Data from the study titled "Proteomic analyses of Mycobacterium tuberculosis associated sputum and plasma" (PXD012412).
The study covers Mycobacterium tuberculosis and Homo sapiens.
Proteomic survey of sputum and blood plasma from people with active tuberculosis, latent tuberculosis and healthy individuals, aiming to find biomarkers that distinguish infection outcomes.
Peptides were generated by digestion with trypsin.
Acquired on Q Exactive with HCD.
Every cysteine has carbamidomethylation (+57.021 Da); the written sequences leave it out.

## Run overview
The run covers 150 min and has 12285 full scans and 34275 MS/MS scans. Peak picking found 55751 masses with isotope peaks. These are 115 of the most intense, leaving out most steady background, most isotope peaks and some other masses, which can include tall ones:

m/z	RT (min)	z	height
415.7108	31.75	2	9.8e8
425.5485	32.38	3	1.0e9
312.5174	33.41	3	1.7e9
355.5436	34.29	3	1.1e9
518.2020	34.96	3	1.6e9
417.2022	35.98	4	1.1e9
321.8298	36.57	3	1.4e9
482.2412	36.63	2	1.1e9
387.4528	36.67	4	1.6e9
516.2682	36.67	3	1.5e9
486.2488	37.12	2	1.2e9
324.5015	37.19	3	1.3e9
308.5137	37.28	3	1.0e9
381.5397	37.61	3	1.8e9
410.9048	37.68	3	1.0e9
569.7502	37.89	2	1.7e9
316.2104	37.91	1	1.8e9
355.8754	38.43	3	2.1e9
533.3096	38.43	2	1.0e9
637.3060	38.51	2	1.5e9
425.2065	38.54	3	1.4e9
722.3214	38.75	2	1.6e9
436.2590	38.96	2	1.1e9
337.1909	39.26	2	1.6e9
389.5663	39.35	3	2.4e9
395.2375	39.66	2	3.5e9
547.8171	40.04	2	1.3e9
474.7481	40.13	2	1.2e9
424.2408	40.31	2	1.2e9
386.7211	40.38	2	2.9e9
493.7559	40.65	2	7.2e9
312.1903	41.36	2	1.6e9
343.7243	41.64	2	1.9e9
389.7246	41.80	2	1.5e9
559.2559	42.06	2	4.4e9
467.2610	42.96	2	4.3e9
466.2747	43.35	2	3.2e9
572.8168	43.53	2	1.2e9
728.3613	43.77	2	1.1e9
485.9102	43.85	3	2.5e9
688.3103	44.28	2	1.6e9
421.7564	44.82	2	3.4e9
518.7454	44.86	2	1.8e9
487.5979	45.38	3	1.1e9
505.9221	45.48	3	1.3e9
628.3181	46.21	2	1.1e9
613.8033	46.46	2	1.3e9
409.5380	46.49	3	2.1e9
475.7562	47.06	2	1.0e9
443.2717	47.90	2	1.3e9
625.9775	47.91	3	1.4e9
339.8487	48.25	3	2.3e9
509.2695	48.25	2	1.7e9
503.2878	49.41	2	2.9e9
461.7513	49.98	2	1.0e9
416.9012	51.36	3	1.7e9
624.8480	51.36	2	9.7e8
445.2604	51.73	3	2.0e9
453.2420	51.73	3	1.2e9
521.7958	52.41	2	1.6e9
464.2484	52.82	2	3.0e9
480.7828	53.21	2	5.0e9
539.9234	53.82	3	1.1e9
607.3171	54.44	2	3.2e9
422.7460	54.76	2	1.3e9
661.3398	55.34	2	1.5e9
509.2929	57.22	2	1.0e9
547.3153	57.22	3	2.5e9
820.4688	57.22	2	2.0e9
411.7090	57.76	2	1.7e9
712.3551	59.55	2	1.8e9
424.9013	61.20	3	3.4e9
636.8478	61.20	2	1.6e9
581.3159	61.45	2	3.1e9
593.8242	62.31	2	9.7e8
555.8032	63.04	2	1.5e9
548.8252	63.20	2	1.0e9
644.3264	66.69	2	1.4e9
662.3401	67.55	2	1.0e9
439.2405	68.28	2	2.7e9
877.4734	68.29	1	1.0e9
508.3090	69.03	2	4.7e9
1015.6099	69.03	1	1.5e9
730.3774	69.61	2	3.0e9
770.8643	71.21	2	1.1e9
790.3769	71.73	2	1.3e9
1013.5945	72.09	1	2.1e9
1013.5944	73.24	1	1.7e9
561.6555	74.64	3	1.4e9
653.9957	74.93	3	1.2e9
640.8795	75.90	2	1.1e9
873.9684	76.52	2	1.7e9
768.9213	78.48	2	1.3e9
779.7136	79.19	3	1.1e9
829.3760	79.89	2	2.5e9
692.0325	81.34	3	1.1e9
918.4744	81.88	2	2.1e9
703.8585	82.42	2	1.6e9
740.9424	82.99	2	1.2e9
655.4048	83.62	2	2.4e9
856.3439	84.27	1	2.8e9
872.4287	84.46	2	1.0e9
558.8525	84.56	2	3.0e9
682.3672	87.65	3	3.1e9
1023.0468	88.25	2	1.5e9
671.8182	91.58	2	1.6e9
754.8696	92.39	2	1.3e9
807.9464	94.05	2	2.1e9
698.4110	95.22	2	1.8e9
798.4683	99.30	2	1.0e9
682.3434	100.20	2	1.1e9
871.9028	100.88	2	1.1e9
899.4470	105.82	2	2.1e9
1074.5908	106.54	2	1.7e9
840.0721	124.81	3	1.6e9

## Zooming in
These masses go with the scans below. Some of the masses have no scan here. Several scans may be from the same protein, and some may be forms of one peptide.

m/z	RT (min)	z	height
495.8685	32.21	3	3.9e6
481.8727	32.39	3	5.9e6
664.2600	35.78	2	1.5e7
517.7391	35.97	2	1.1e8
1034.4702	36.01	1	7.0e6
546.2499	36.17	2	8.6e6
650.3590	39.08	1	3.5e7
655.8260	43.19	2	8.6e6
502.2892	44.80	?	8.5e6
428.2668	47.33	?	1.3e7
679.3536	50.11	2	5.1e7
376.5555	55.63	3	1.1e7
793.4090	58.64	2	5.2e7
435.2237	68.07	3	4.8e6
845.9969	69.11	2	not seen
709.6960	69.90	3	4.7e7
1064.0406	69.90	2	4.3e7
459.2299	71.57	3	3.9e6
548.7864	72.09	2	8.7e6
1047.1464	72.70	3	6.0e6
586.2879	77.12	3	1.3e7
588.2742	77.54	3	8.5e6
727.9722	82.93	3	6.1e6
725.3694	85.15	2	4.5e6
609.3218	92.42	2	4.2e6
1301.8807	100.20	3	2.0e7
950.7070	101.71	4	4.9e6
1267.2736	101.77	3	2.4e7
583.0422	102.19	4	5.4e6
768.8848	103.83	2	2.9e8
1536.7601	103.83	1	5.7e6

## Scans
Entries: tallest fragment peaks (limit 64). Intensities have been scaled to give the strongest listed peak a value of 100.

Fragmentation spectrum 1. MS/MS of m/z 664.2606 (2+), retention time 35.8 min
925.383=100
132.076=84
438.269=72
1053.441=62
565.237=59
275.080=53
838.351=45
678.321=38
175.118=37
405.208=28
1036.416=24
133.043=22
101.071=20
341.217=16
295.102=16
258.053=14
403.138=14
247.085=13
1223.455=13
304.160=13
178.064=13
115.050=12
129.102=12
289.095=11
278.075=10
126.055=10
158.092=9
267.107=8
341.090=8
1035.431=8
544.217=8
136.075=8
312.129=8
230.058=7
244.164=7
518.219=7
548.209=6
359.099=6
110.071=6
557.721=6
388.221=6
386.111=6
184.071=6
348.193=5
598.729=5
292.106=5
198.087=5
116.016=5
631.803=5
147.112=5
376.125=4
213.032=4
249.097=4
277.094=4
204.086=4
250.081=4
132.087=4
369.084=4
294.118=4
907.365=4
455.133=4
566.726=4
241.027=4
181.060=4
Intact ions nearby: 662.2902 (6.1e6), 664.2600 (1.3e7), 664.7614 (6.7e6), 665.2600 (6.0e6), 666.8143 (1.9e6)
Suggested sequence: NCQSCLCTER - firm, 99%
Protein: Mucin-5AC (MUC5AC, P98088)
Peak assignments:
175.12 y1
304.16 y2
405.21 y3
565.24 y4
678.32 y5
838.35 y6
925.38 y7
1053.44 y8
275.08 b2
403.14 b3
158.09 y1-NH3
548.21 y4-NH3
907.37 y7-H2O
1035.43 y8-H2O
1036.42 y8-NH3
518.22 y8-H2O++
598.73 y9-NH3++
258.05 b2-NH3
386.11 b3-NH3
247.09 a2
289.10 internal CQ
376.13 internal CQS
101.07 Imm-Q
133.04 Imm-C(cam)

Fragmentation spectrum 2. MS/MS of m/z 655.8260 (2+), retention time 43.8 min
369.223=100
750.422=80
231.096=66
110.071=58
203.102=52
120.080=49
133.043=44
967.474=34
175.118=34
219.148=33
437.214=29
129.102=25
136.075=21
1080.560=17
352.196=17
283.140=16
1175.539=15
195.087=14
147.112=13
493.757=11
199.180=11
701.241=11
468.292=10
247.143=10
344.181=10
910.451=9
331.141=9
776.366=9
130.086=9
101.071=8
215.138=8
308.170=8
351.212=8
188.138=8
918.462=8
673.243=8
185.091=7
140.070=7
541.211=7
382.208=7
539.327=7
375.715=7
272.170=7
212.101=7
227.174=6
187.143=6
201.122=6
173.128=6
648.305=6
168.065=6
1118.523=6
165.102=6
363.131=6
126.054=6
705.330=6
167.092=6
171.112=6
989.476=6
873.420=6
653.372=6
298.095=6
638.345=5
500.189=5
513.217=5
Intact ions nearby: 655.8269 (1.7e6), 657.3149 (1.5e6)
Suggested sequence: TELGCPNAVPPR - firm, 99%
Protein: Mucin-5AC (MUC5AC, P98088)
Peak assignments:
175.12 y1
272.17 y2
369.22 y3
468.29 y4
539.33 y5
653.37 y6
750.42 y7
375.72 y7++
910.45 y8
967.47 y9
1080.56 y10
231.10 b2
344.18 b3
351.21 y3-H2O
352.20 y3-NH3
1118.52 b11-H2O
203.10 a2
171.11 internal LG
212.10 internal PN
283.14 internal PNA
331.14 internal LGC
382.21 internal PNAV
133.04 Imm-C(cam)

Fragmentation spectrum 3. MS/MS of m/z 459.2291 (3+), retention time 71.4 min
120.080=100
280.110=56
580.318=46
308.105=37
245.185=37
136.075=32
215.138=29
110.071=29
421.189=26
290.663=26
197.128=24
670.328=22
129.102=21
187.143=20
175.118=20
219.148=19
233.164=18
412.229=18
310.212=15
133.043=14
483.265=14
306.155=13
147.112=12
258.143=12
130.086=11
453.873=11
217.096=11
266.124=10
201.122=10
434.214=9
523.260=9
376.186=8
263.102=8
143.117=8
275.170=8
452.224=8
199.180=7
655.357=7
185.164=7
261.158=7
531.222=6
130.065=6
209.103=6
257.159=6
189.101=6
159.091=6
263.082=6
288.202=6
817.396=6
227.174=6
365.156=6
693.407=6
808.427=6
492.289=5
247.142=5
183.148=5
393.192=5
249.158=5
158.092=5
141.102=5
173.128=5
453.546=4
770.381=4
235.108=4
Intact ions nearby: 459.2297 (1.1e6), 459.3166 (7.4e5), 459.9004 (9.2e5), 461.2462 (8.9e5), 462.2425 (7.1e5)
Suggested sequence: CFIFDLPAHQK - firm, 99%
Protein: Guanylate-binding protein 5 (GBP5, Q96PP8)
Peak assignments:
147.11 y1
275.17 y2
412.23 y3
483.27 y4
580.32 y5
290.66 y5++
693.41 y6
808.43 y7
308.11 b2
421.19 b3
129.10 y1-H2O
130.09 y1-NH3
257.16 y2-H2O
258.14 y2-NH3
133.04 a1
280.11 a2
393.19 a3
209.10 internal AH
233.16 internal FI-CO
235.11 internal FD-CO
261.16 internal FI
263.10 internal FD
266.12 internal HQ
306.16 internal PAH
376.19 internal IFD
434.21 internal PAHQ
110.07 Imm-H
120.08 Imm-F

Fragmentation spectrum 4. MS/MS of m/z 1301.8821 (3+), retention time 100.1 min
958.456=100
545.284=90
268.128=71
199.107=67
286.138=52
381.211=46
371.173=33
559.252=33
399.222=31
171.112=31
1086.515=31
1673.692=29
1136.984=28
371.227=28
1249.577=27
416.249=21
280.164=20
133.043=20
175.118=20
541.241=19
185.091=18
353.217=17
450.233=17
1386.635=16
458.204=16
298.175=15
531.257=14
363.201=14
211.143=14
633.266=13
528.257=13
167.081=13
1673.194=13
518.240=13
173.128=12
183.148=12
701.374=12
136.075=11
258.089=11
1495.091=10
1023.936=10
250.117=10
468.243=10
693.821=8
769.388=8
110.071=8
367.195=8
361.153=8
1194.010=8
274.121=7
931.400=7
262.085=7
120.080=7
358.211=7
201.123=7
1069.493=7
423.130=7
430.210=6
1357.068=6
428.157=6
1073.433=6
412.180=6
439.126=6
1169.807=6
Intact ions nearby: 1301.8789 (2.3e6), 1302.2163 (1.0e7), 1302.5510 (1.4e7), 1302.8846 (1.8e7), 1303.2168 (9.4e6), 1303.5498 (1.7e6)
Suggested sequence: TPSICPLFCDYYNPEGQCEWHYQPCGVPCLR - firm, 99%
Protein: Mucin-5AC (MUC5AC, P98088)
Peak assignments:
175.12 y1
545.28 y4
701.37 y6
958.46 y8
1086.52 y9
1249.58 y10
1386.64 y11
693.82 y11++
931.40 y14++
1023.94 y16++
1136.98 y18++
1194.01 y19++
1357.07 y21++
1673.19 y26++
199.11 b2
286.14 b3
399.22 b4
559.25 b5
769.39 b7
528.26 y4-NH3
1069.49 y9-NH3
268.13 b3-H2O
381.21 b4-H2O
541.24 b5-H2O
171.11 a2
371.23 a4
531.26 a5
167.08 internal PS-H2O
173.13 internal SI-CO
183.15 internal PL-CO
185.09 internal PS
201.12 internal SI
211.14 internal PL
258.09 internal CP
274.12 internal IC
280.16 internal PSI-H2O
298.18 internal PSI
358.21 internal PLF
361.15 internal SIC
371.17 internal ICP
412.18 internal PEGQ
423.13 internal FCD
439.13 internal CDY
458.20 internal PSIC
518.24 internal CPLF
633.27 internal PLFCD
110.07 Imm-H
120.08 Imm-F
133.04 Imm-C(cam)
136.08 Imm-Y
1673.69 y26++ isotope

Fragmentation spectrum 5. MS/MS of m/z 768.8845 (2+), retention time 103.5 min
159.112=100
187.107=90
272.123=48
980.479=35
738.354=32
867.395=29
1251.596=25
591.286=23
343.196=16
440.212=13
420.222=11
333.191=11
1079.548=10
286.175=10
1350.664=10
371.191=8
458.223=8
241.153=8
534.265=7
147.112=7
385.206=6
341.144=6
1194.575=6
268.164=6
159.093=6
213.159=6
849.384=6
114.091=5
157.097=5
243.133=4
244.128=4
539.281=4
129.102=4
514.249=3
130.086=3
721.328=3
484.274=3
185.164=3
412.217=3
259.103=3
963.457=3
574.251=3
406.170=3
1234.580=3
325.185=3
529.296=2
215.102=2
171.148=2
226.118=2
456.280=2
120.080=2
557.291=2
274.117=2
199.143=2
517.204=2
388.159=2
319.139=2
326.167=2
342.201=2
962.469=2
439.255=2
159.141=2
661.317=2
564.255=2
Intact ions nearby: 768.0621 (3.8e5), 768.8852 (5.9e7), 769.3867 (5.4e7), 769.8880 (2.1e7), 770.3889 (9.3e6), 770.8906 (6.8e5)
Suggested sequence: SVVGDVLEFGNSWK - firm, 99%
Protein: Mucin-5AC (MUC5AC, P98088)
Peak assignments:
147.11 y1
333.19 y2
420.22 y3
534.27 y4
591.29 y5
738.35 y6
867.40 y7
980.48 y8
1079.55 y9
1194.58 y10
1251.60 y11
1350.66 y12
187.11 b2
286.18 b3
343.20 b4
458.22 b5
557.29 b6
129.10 y1-H2O
130.09 y1-NH3
721.33 y6-NH3
849.38 y7-H2O
962.47 y8-H2O
963.46 y8-NH3
268.16 b3-H2O
325.19 b4-H2O
440.21 b5-H2O
539.28 b6-H2O
159.11 a2
529.30 a6
157.10 internal VG
171.15 internal VV-CO
185.16 internal VL-CO
199.14 internal VV
213.16 internal VL
215.10 internal DV
243.13 internal LE
259.10 internal GNS
272.12 internal VGD
274.12 internal SW
319.14 internal FGN
342.20 internal VLE
371.19 internal VVGD
385.21 internal GDVL
388.16 internal NSW
406.17 internal FGNS
120.08 Imm-F
159.09 Imm-W

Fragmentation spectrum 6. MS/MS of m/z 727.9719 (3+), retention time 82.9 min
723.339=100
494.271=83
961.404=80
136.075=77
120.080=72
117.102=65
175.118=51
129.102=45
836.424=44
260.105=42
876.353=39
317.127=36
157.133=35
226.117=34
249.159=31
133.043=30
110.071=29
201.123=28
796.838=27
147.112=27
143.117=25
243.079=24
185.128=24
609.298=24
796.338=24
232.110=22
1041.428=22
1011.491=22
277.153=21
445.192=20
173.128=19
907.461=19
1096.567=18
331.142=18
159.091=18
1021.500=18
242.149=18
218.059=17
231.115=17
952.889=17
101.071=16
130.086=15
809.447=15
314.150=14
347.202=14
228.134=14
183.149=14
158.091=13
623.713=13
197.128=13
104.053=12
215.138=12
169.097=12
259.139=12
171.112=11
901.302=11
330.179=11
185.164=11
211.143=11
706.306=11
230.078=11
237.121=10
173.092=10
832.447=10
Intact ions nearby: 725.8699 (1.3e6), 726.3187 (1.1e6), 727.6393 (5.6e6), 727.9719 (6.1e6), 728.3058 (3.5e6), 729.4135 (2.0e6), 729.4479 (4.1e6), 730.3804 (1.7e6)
Suggested sequence: VCGLCGNFDDIAVNDFATR plus a calcium ion in place of two protons (+37.947 Da), site not determined - tentative, 40%
Protein: Mucin-5AC (MUC5AC, P98088), if the peptide is right
Peak assignments:
175.12 y1
347.20 y3
494.27 y4
609.30 y5
723.34 y6
796.84 y14++
260.11 b2
317.13 b3
158.09 y1-NH3
259.14 y2-NH3
330.18 y3-NH3
706.31 y6-NH3
952.89 y17-H2O++
232.11 a2
331.14 internal CGL
120.08 Imm-F
133.04 Imm-C(cam)

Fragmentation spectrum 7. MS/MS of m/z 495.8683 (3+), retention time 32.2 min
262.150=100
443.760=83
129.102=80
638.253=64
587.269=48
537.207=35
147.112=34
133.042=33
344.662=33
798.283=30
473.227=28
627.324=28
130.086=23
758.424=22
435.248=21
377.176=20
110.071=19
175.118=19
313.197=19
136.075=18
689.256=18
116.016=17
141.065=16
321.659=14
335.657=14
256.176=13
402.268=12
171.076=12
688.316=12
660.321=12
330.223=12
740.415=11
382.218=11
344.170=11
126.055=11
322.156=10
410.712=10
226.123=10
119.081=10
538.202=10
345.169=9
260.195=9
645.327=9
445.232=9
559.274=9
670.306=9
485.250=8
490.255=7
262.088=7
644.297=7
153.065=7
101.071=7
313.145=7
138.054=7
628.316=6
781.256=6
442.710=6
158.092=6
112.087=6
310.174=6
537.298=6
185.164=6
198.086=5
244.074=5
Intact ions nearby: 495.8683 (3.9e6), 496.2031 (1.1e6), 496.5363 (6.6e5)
Suggested sequence: RVGCNTCTCDSR - firm, 99%
Protein: Mucin-5AC (MUC5AC, P98088)
Peak assignments:
175.12 y1
262.15 y2
377.18 y3
537.21 y4
638.25 y5
798.28 y6
256.18 b2
313.20 b3
473.23 b4
587.27 b5
688.32 b6
344.66 b6++
158.09 y1-NH3
781.26 y6-NH3
670.31 b6-H2O
335.66 b6-H2O++
445.23 a4
559.27 a5
660.32 a6
112.09 Imm-R-NH3
133.04 Imm-C(cam)

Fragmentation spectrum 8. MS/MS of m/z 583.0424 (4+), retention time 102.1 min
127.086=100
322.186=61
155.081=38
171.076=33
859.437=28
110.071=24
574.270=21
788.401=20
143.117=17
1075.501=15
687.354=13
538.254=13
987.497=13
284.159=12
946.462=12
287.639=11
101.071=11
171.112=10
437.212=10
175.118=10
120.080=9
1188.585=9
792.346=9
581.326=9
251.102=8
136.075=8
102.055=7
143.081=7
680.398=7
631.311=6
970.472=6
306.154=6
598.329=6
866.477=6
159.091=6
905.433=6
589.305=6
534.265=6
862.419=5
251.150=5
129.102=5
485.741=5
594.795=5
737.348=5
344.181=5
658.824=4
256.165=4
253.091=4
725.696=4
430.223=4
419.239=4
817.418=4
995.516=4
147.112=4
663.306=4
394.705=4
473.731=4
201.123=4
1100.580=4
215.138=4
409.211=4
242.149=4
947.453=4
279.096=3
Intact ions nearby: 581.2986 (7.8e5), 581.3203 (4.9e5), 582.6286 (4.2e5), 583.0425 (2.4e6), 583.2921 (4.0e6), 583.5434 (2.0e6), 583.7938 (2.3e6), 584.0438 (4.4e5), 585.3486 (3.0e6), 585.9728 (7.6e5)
Suggested sequence: GPP(+15.99)GLPAHLDEELQATLHDFR - fair, 65%; alternatively GP(+15.99)PGLPAHLDEELQATLHDFR - speculative, 5%
Protein: Pulmonary surfactant-associated protein A1 (SFTPA1, Q8IWL2) (or a close relative), if the peptide is right
Peak assignments for the leading candidate:
175.12 y1
322.19 y2
437.21 y3
574.27 y4
287.64 y4++
687.35 y5
344.18 y5++
788.40 y6
394.71 y6++
859.44 y7
430.22 y7++
987.50 y8
1100.58 y9
737.35 y12++
862.42 y14++
946.46 y16++
631.31 y16+++
725.70 y19+++
155.08 b2
970.47 y8-NH3
485.74 y8-NH3++
127.09 a2
143.08 internal P(+15.99)G-CO
143.12 internal GL-CO
171.08 internal P(+15.99)G
171.11 internal GL
215.14 internal TL
242.15 internal LQ
251.15 internal HL
253.09 internal HD
284.16 internal P(+15.99)GL
306.15 internal PAH
419.24 internal LPAH
534.27 internal PAHLD
589.31 internal P(+15.99)GLPAH
663.31 internal PAHLDE
101.07 Imm-Q
102.06 Imm-E
110.07 Imm-H
120.08 Imm-F

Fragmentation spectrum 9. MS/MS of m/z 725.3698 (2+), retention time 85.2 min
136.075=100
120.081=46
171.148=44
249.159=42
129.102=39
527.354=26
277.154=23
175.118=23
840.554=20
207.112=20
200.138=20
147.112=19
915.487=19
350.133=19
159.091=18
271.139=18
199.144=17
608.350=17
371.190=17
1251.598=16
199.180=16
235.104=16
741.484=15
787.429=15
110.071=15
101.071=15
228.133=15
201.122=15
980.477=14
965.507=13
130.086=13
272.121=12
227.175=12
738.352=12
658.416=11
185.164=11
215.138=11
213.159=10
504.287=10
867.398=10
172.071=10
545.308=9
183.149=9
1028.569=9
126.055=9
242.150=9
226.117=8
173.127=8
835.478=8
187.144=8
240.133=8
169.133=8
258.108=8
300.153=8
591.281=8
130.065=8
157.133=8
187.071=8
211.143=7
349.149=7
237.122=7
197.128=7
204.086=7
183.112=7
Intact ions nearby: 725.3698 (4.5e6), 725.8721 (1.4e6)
Against scan 5, this peptide measures about 87.03 Da lighter. The peaks in common include scan 5's y1, y5, y6, y7, y8 and y11. Shifted by that mass: scan 5's b3 to 199.14 (b2 here), b5 to 371.19 (b4 here).
Suggested sequence: VVGDVLEFGNSWK - firm, 99%
Protein: Mucin-5AC (MUC5AC, P98088)
Peak assignments:
147.11 y1
591.28 y5
738.35 y6
867.40 y7
980.48 y8
1251.60 y11
199.14 b2
371.19 b4
129.10 y1-H2O
130.09 y1-NH3
171.15 a2
272.12 internal VGD
120.08 Imm-F
159.09 Imm-W

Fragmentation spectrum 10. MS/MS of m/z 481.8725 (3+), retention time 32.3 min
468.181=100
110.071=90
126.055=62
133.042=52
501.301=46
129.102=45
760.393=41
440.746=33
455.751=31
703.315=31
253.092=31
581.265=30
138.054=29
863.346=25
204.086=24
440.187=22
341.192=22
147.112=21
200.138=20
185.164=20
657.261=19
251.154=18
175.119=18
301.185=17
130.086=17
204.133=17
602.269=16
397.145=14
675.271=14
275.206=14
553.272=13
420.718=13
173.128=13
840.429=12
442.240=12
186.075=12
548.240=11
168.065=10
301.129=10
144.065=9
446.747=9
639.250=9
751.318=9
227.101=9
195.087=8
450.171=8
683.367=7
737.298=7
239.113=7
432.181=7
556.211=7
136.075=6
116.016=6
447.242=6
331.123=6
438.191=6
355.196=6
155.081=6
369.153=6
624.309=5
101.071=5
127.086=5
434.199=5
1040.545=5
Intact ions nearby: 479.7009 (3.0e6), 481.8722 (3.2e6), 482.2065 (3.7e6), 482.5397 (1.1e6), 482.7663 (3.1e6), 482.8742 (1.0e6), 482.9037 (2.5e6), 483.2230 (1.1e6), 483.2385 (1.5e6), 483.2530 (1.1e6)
Suggested sequence: HDSGAICTCTHGK - firm, 99%
Protein: Mucin-5AC (MUC5AC, P98088)
Peak assignments:
147.11 y1
204.13 y2
341.19 y3
442.24 y4
602.27 y5
703.32 y6
863.35 y7
432.18 y7++
253.09 b2
397.15 b4
468.18 b5
581.27 b6
129.10 y1-H2O
130.09 y1-NH3
450.17 b5-H2O
369.15 a4
440.19 a5
553.27 a6
331.12 internal DSGA
110.07 Imm-H
133.04 Imm-C(cam)

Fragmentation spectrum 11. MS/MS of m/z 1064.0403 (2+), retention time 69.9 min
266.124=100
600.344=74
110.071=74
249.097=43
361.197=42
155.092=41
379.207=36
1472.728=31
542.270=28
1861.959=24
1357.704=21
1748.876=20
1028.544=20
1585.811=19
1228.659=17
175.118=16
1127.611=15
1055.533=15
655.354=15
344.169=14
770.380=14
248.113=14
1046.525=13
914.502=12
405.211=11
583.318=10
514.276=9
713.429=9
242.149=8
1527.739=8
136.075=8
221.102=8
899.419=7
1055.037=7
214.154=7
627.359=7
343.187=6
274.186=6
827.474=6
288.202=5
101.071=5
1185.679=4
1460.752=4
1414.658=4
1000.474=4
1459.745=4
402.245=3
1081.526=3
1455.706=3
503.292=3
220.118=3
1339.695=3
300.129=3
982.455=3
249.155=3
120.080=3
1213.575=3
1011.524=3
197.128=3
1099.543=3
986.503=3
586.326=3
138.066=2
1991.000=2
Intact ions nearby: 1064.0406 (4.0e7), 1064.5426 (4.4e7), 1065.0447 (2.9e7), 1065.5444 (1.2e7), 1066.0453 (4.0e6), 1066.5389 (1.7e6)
Suggested sequence: HQLYIDETVNSNIPTNLR - firm, 99%
Protein: Fibrinogen beta chain (FGB, P02675)
Peak assignments:
175.12 y1
288.20 y2
402.25 y3
503.29 y4
600.34 y5
713.43 y6
827.47 y7
914.50 y8
1028.54 y9
1127.61 y10
1228.66 y11
1357.70 y12
1472.73 y13
1585.81 y14
1748.88 y15
1861.96 y16
266.12 b2
379.21 b3
542.27 b4
655.35 b5
770.38 b6
899.42 b7
1000.47 b8
1099.54 b9
1213.58 b10
1414.66 b12
1527.74 b13
583.32 y5-NH3
1011.52 y9-NH3
1339.70 y12-H2O
1455.71 y13-NH3
986.50 y17-H2O++
248.11 b2-H2O
249.10 b2-NH3
361.20 b3-H2O
982.46 b8-H2O
1081.53 b9-H2O
514.28 a4
627.36 a5
1055.04 precursor-H2O++
1055.53 precursor-NH3++
214.15 internal QL-CO
242.15 internal QL
405.21 internal QLY
101.07 Imm-Q
110.07 Imm-H
136.08 Imm-Y

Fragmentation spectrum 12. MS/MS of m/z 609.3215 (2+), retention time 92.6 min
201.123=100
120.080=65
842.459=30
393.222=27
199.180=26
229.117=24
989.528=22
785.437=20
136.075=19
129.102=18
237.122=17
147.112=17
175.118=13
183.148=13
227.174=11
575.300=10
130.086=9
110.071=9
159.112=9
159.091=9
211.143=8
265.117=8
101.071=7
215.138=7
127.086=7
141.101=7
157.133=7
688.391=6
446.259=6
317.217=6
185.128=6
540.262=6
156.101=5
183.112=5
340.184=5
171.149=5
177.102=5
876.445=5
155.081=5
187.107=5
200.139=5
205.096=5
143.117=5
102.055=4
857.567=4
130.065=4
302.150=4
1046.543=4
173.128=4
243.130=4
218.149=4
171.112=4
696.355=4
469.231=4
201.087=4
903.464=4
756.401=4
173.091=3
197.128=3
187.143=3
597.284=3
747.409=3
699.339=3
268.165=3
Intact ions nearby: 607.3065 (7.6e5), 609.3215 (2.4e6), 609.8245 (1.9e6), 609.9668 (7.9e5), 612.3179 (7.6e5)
Suggested sequence: DIFGPLEEAVK - firm, 98%
Protein: Guanylate-binding protein 5 (GBP5, Q96PP8)
Peak assignments:
147.11 y1
317.22 y3
446.26 y4
575.30 y5
688.39 y6
785.44 y7
393.22 y7++
842.46 y8
989.53 y9
229.12 b2
129.10 y1-H2O
130.09 y1-NH3
201.12 a2
127.09 internal GP-CO
143.12 internal AV-CO
155.08 internal GP
171.11 internal AV
173.09 internal EA-CO
177.10 internal FG-CO
183.15 internal PL-CO
201.09 internal EA
205.10 internal FG
211.14 internal PL
268.17 internal GPL
302.15 internal FGP
340.18 internal PLE
469.23 internal PLEE
540.26 internal PLEEA
102.06 Imm-E
120.08 Imm-F

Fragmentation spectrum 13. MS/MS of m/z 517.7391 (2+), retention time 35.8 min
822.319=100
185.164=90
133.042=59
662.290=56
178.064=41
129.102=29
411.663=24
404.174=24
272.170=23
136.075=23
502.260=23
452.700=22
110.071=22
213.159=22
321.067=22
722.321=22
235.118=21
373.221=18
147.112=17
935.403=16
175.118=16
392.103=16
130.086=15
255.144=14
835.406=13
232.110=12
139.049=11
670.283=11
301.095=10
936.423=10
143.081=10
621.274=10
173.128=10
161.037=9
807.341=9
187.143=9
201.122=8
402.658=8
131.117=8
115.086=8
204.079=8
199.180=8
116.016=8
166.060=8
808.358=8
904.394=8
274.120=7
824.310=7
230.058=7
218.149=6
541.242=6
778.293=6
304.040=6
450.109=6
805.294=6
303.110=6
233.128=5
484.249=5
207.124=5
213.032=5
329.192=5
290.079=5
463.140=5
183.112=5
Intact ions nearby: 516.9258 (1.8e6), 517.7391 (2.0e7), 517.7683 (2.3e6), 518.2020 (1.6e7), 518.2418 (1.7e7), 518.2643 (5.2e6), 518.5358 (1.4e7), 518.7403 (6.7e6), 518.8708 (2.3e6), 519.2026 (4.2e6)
Suggested sequence: VLCCETPR - firm, 99%
Protein: Mucin-5AC (MUC5AC, P98088)
Peak assignments:
175.12 y1
272.17 y2
373.22 y3
502.26 y4
662.29 y5
822.32 y6
411.66 y6++
935.40 y7
213.16 b2
255.14 y2-NH3
484.25 y4-H2O
805.29 y6-NH3
402.66 y6-H2O++
185.16 a2
274.12 internal LC
290.08 internal CE
450.11 internal CCE
133.04 Imm-C(cam)
Probable second peptide in the scan: CCAAADPHECYAK, 3+, precursor 518.20. Ions: y1 147.11, y2 218.15, b2 321.07, b3 392.10, b4 463.14, y4 541.24, y5 670.28, y6 807.34, y7 904.39

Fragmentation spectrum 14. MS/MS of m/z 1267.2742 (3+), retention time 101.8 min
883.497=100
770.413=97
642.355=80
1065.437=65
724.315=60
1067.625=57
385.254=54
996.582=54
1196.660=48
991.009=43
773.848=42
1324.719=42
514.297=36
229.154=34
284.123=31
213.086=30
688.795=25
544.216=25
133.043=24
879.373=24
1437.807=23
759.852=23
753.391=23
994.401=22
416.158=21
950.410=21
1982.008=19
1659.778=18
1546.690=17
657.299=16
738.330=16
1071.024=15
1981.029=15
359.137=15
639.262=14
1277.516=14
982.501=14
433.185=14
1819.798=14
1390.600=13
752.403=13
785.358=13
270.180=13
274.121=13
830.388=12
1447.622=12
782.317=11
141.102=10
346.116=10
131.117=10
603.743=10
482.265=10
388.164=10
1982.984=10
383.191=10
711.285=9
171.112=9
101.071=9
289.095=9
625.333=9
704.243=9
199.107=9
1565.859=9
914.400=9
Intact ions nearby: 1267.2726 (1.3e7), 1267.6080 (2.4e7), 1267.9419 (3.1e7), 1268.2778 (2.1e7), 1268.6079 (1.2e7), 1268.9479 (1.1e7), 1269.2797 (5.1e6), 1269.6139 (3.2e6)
Suggested sequence: APDAGGCLHADPDLGVLCPTGCQLQEALLQQERPI - firm, 99%
Protein: Fibrinogen beta chain (FGB, P02675)
Peak assignments:
229.15 y2
385.25 y3
514.30 y4
642.36 y5
770.41 y6
883.50 y7
996.58 y8
1067.63 y9
1196.66 y10
1324.72 y11
1437.81 y12
1565.86 y13
991.01 y17++
1071.02 y18++
284.12 b3
879.37 b9
950.41 b10
1065.44 b11
1277.52 b13
639.26 b13++
1390.60 b14
1447.62 b15
724.32 b15++
1546.69 b16
773.85 b16++
1659.78 b17
830.39 b17++
1819.80 b18
625.33 y5-NH3
752.40 y6-H2O
753.39 y6-NH3
982.50 y17-NH3++
141.10 a2
171.11 internal LG
199.11 internal PT
213.09 internal PD
270.18 internal LGV
274.12 internal CL
289.10 internal CQ
346.12 internal GCQ
359.14 internal CPT
383.19 internal PDLG
388.16 internal GGCL
416.16 internal CPTG
544.22 internal PTGCQ
657.30 internal PTGCQL
101.07 Imm-Q
133.04 Imm-C(cam)

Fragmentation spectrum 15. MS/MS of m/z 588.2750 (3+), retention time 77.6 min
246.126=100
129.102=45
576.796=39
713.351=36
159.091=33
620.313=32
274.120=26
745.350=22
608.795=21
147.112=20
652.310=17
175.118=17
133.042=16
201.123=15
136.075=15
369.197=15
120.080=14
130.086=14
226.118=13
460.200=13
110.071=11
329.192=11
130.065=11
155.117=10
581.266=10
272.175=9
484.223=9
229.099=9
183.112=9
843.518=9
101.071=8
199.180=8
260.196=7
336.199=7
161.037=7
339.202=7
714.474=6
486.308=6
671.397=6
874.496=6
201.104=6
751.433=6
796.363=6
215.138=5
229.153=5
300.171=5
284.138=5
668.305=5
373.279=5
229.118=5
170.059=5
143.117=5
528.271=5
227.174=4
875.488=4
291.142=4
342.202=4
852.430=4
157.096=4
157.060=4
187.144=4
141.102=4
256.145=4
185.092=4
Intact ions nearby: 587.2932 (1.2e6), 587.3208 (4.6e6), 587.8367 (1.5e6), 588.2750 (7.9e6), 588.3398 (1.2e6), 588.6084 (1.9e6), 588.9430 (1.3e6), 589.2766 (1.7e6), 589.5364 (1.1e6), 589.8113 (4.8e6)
Suggested sequence: CLWSPWM(+15.99)DVSRPGR - good, 90%
Protein: Mucin-5AC (MUC5AC, P98088)
Peak assignments:
175.12 y1
329.19 y3
671.40 y6
336.20 y6++
608.80 y10++
652.31 y11++
745.35 y12++
274.12 b2
460.20 b3
576.80 y10-CH4SO++
620.31 y11-CH4SO++
713.35 y12-CH4SO++
133.04 a1
246.13 a2
159.09 Imm-W

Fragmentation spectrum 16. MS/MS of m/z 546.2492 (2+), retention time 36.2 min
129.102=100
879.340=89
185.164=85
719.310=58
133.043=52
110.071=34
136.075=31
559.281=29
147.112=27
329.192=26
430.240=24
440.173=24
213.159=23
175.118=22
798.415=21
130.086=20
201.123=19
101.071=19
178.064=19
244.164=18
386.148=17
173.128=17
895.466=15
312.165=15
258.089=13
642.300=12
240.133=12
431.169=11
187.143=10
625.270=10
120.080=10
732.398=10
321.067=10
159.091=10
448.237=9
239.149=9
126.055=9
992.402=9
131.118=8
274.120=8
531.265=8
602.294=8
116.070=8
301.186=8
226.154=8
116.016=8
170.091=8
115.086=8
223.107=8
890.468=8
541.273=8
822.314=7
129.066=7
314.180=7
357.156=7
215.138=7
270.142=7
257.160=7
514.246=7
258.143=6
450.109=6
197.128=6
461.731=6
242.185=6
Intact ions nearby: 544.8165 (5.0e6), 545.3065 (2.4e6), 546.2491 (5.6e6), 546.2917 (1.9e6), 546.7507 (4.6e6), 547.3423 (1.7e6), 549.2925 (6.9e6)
Suggested sequence: no confident match

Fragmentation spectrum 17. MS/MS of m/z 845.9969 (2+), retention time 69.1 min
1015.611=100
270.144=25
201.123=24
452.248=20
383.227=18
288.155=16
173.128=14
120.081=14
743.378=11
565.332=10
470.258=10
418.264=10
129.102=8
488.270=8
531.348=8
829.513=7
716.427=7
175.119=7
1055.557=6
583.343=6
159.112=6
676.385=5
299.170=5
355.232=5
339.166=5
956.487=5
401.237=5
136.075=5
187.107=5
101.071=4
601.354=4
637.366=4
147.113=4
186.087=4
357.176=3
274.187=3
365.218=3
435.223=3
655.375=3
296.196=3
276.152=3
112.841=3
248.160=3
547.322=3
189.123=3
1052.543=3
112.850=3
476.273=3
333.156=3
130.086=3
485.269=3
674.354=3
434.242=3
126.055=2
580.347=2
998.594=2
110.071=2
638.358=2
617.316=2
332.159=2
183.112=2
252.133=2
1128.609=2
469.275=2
Suggested sequence: LLQSLRVELKAYEK selected as M+1 - tentative, 40%
Protein: CDK5 regulatory subunit-associated protein 2 (CDK5RAP2, Q96SN8), if the peptide is right
Peak assignments:
147.11 y1
276.15 y2
638.36 y5
355.23 b3
129.10 y1-H2O
130.09 y1-NH3
101.07 Imm-Q
136.08 Imm-Y

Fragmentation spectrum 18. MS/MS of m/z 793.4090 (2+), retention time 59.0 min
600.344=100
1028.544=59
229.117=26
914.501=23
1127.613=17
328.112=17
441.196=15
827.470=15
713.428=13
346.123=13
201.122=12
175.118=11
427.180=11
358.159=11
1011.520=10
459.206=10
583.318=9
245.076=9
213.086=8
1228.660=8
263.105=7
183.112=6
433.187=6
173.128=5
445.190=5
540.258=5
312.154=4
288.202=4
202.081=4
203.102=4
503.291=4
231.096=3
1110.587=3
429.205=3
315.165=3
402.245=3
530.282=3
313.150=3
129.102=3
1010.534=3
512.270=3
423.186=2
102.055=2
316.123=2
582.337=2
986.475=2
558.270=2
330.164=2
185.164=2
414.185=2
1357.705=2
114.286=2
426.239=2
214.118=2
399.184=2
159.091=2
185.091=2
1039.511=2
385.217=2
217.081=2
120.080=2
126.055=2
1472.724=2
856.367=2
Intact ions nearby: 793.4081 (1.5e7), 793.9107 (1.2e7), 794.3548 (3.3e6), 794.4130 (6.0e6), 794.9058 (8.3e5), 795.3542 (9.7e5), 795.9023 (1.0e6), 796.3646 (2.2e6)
Compared with scan 11, the neutral mass is about 541.26 Da lighter. The peaks in common include that scan's y6, y7, y8, y9, y10, y11, y12 and y13. Shifted by that mass: that scan's b6 to 229.12 (b2 here), b7 to 358.16 (b3 here), b8 to 459.21 (b4 here), b9 to 558.27 (b5 here), b13 to 986.48 (b9 here).
Suggested sequence: IDETVNSNIPTNLR - firm, 99%
Protein: Fibrinogen beta chain (FGB, P02675)
Peak assignments:
175.12 y1
288.20 y2
402.25 y3
503.29 y4
600.34 y5
713.43 y6
827.47 y7
914.50 y8
1028.54 y9
1127.61 y10
1228.66 y11
1357.71 y12
1472.72 y13
229.12 b2
358.16 b3
459.21 b4
558.27 b5
986.48 b9
385.22 y3-NH3
582.34 y5-H2O
583.32 y5-NH3
1010.53 y9-H2O
1011.52 y9-NH3
1110.59 y10-NH3
441.20 b4-H2O
540.26 b5-H2O
856.37 b8-NH3
201.12 a2
330.16 a3
530.28 a5
202.08 internal NS
203.10 internal ET-CO
213.09 internal ET-H2O
214.12 internal VN
217.08 internal DE-CO
231.10 internal ET
245.08 internal DE
313.15 internal PTN
315.17 internal TVN
316.12 internal NSN
328.11 internal DET-H2O
346.12 internal DET
429.21 internal NSNI
445.19 internal DETV
102.06 Imm-E

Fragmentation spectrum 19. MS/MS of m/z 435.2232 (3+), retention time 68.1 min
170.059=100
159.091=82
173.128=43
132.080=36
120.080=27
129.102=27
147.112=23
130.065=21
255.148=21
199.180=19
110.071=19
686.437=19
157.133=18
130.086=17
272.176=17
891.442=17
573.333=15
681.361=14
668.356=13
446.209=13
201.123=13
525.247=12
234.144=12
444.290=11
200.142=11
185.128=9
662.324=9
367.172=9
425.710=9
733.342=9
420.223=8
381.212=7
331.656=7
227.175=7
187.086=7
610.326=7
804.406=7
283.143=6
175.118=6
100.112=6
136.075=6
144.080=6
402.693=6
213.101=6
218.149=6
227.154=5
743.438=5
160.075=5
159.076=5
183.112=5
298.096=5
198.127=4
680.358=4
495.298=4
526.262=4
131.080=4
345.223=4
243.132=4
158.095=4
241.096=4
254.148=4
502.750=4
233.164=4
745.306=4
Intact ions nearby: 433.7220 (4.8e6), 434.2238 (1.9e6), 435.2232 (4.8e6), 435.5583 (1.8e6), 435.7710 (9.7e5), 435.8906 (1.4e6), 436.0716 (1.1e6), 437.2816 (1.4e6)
Suggested sequence: WLLSAAHCFAK - firm, 99%
Protein: Transmembrane protease serine 11B (TMPRSS11B, Q86T26)
Peak assignments:
147.11 y1
218.15 y2
183.11 y3++
525.25 y4
331.66 y5++
733.34 y6
367.17 y6++
402.69 y7++
446.21 y8++
502.75 y9++
129.10 y1-H2O
130.09 y1-NH3
201.12 y2-NH3
272.18 a2
110.07 Imm-H
120.08 Imm-F
159.09 Imm-W

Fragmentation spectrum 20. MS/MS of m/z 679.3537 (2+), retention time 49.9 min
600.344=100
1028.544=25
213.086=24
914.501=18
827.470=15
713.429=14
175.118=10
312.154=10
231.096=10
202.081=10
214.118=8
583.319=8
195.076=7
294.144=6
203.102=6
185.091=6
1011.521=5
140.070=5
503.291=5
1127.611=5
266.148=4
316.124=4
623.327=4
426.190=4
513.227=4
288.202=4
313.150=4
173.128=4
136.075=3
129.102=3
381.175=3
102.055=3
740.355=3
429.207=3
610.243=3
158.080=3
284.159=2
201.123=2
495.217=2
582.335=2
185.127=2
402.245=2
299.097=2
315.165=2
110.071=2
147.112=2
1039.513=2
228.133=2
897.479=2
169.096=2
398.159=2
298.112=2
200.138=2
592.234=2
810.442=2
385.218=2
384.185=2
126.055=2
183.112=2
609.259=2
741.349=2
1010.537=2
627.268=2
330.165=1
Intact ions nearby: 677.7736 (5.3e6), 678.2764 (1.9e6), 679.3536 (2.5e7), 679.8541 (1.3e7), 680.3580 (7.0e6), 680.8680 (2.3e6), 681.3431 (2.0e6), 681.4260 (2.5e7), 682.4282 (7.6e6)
Relative to scan 18, the neutral mass is about 228.11 Da lighter. The peaks in common include scan 18's y3, y4, y5, y6, y7, y8, y9 and y10. Shifted by that mass: scan 18's b4 to 231.10 (b2 here), b5 to 330.17 (b3 here).
Suggested sequence: ETVNSNIPTNLR - firm, 99%
Protein: Fibrinogen beta chain (FGB, P02675)
Peak assignments:
175.12 y1
288.20 y2
402.25 y3
503.29 y4
600.34 y5
713.43 y6
827.47 y7
914.50 y8
1028.54 y9
1127.61 y10
231.10 b2
330.17 b3
385.22 y3-NH3
582.34 y5-H2O
583.32 y5-NH3
810.44 y7-NH3
897.48 y8-NH3
1010.54 y9-H2O
1011.52 y9-NH3
213.09 b2-H2O
312.15 b3-H2O
513.23 b5-H2O
627.27 b6-H2O
740.36 b7-H2O
102.06 a1
203.10 a2
173.13 internal TV-CO
183.11 internal TV-H2O
200.14 internal NI-CO
201.12 internal TV
202.08 internal NS
214.12 internal VN
228.13 internal NI
298.11 internal NSN-H2O
313.15 internal PTN
315.17 internal TVN
316.12 internal NSN
429.21 internal NSNI

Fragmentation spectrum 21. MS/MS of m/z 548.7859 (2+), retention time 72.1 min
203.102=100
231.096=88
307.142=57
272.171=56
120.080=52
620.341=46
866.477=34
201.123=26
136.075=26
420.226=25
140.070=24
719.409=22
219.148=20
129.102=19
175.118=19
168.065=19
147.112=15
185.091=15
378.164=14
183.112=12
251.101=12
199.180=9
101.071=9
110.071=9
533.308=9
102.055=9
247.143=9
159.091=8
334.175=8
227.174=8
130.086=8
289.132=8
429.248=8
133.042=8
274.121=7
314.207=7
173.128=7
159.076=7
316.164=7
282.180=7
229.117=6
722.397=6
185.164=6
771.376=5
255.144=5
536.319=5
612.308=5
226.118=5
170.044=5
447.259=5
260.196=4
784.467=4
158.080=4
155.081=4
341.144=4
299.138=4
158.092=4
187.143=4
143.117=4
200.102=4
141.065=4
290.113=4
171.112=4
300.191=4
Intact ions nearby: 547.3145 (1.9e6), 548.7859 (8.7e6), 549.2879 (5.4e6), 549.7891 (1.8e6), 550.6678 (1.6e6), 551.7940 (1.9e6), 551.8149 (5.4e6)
Suggested sequence: TEFVSLLCK - firm, 99%
Protein: Unconventional myosin-If (MYO1F, O00160)
Peak assignments:
147.11 y1
307.14 y2
420.23 y3
533.31 y4
620.34 y5
719.41 y6
866.48 y7
231.10 b2
378.16 b3
129.10 y1-H2O
130.09 y1-NH3
289.13 y2-H2O
290.11 y2-NH3
203.10 a2
173.13 internal SL-CO
183.11 internal SL-H2O
199.18 internal LL-CO
201.12 internal SL
219.15 internal FV-CO
227.17 internal LL
247.14 internal FV
274.12 internal LC
282.18 internal VSL-H2O
300.19 internal VSL
314.21 internal SLL
316.16 internal FVS-H2O
334.18 internal FVS
447.26 internal FVSL
102.06 Imm-E
120.08 Imm-F
133.04 Imm-C(cam)

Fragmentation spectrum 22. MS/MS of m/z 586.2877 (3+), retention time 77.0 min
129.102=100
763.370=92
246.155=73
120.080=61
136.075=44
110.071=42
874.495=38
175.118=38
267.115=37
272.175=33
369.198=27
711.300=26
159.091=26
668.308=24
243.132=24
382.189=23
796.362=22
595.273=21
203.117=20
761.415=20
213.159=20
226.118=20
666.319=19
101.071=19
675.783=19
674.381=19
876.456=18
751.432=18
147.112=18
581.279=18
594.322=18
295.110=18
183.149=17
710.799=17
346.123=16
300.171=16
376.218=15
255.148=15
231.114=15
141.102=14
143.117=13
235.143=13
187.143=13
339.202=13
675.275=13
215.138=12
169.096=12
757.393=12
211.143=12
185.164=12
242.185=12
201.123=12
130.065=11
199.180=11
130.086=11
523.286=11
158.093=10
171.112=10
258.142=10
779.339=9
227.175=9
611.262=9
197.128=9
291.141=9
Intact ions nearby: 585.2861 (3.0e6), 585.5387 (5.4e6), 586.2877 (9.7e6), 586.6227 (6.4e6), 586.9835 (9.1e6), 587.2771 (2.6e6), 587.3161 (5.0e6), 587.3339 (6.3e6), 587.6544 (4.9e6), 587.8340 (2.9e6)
Suggested sequence: M(+15.99)FTEDLKLPASFDAR - firm, 99%
Protein: Cathepsin B (CTSB, P07858)
Peak assignments:
175.12 y1
246.16 y2
666.32 y6
763.37 y7
382.19 y7++
876.46 y8
295.11 b2
158.09 y1-NH3
231.11 b2-CH4SO
267.12 a2
346.12 internal TED
120.08 Imm-F

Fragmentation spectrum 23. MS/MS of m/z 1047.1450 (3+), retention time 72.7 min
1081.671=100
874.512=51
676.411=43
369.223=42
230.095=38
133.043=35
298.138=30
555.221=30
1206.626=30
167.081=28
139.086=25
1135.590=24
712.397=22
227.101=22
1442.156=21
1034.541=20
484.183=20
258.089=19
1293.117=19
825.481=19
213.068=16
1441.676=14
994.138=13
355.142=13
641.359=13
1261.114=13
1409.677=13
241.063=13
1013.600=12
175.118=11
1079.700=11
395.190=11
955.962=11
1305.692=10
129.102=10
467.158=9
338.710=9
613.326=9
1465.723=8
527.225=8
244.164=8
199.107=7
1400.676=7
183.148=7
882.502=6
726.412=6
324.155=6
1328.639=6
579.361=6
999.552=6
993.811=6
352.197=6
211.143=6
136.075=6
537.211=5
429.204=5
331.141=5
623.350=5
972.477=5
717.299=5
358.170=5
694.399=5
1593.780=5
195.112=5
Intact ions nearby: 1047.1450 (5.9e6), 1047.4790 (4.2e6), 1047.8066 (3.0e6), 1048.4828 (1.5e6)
Suggested sequence: CPPEAPIFDEDKM(+15.99)QCVATCPTPPLPPR - firm, 99%
Protein: Mucin-5AC (MUC5AC, P98088)
Peak assignments:
175.12 y1
369.22 y3
579.36 y5
676.41 y6
338.71 y6++
874.51 y8
1034.54 y9
1135.59 y10
1206.63 y11
1305.69 y12
1465.72 y13
1593.78 y14
1293.12 y22++
1441.68 y25++
258.09 b2
355.14 b3
484.18 b4
555.22 b5
352.20 y3-NH3
1261.11 y22-CH4SO++
1409.68 y25-CH4SO++
537.21 b5-H2O
133.04 a1
230.10 a2
527.23 a5
183.15 internal PI-CO
195.11 internal PP
199.11 internal PT
211.14 internal PI
227.10 internal PE
298.14 internal PEA
324.16 internal PPE
331.14 internal CVA
395.19 internal PPEA

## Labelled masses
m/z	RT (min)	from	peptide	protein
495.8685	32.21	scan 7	RVGCNTCTCDSR	MUC5AC
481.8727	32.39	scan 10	HDSGAICTCTHGK	MUC5AC
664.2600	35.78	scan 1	NCQSCLCTER	MUC5AC
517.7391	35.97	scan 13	VLCCETPR	MUC5AC
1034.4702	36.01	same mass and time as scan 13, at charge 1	VLCCETPR	MUC5AC
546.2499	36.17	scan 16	unknown	-
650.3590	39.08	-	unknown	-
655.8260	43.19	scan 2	TELGCPNAVPPR	MUC5AC
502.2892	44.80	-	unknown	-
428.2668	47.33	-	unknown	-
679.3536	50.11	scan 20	ETVNSNIPTNLR	FGB
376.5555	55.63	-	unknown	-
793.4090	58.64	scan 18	IDETVNSNIPTNLR	FGB
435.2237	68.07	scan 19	WLLSAAHCFAK	TMPRSS11B
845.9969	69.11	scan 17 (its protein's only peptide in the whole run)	LLQSLRVELKAYEK selected as M+1 (only a guess)	CDK5RAP2, if the peptide is right (rests on one peptide)
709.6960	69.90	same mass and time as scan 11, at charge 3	HQLYIDETVNSNIPTNLR	FGB
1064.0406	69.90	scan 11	HQLYIDETVNSNIPTNLR	FGB
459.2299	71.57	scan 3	CFIFDLPAHQK	GBP5
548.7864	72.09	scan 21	TEFVSLLCK	MYO1F
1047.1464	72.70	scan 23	CPPEAPIFDEDKM(+15.99)QCVATCPTPPLPPR	MUC5AC
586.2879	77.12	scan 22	M(+15.99)FTEDLKLPASFDAR	CTSB
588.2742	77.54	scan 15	CLWSPWM(+15.99)DVSRPGR	MUC5AC
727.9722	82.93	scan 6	VCGLCGNFDDIAVNDFATR + a calcium ion in place of two protons (+37.947 Da) (site open) (only a guess)	MUC5AC, if the peptide is right
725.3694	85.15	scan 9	VVGDVLEFGNSWK	MUC5AC
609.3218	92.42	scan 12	DIFGPLEEAVK	GBP5
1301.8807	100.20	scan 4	TPSICPLFCDYYNPEGQCEWHYQPCGVPCLR	MUC5AC
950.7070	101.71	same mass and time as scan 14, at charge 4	APDAGGCLHADPDLGVLCPTGCQLQEALLQQERPI	FGB
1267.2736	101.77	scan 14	APDAGGCLHADPDLGVLCPTGCQLQEALLQQERPI	FGB
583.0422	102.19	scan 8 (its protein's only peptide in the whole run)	GPP(+15.99)GLPAHLDEELQATLHDFR (uncertain)	SFTPA1 (or a close relative), if the peptide is right (rests on one peptide)
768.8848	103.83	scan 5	SVVGDVLEFGNSWK	MUC5AC
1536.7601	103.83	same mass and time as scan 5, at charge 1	SVVGDVLEFGNSWK	MUC5AC

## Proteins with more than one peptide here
- Scans 1, 2, 4, 5, 7, 9, 10, 13, 15 and 23: 10 peptides of Mucin-5AC (MUC5AC, P98088). These scans cover residues 777-789, 879-890, 1053-1066, 1157-1187, 1210-1236, 1255-1264, 1387-1400, 1838-1845 and 4848-4859 of its 5654 residues. Scan 6 may belong here too.
- Scans 3 and 12: 2 peptides of Guanylate-binding protein 5 (GBP5, Q96PP8). These scans cover residues 233-243 and 411-421 of its 586 residues.
- Scans 11, 14, 18 and 20: 4 peptides of Fibrinogen beta chain (FGB, P02675). These scans cover residues 89-123 and 179-196 of its 491 residues.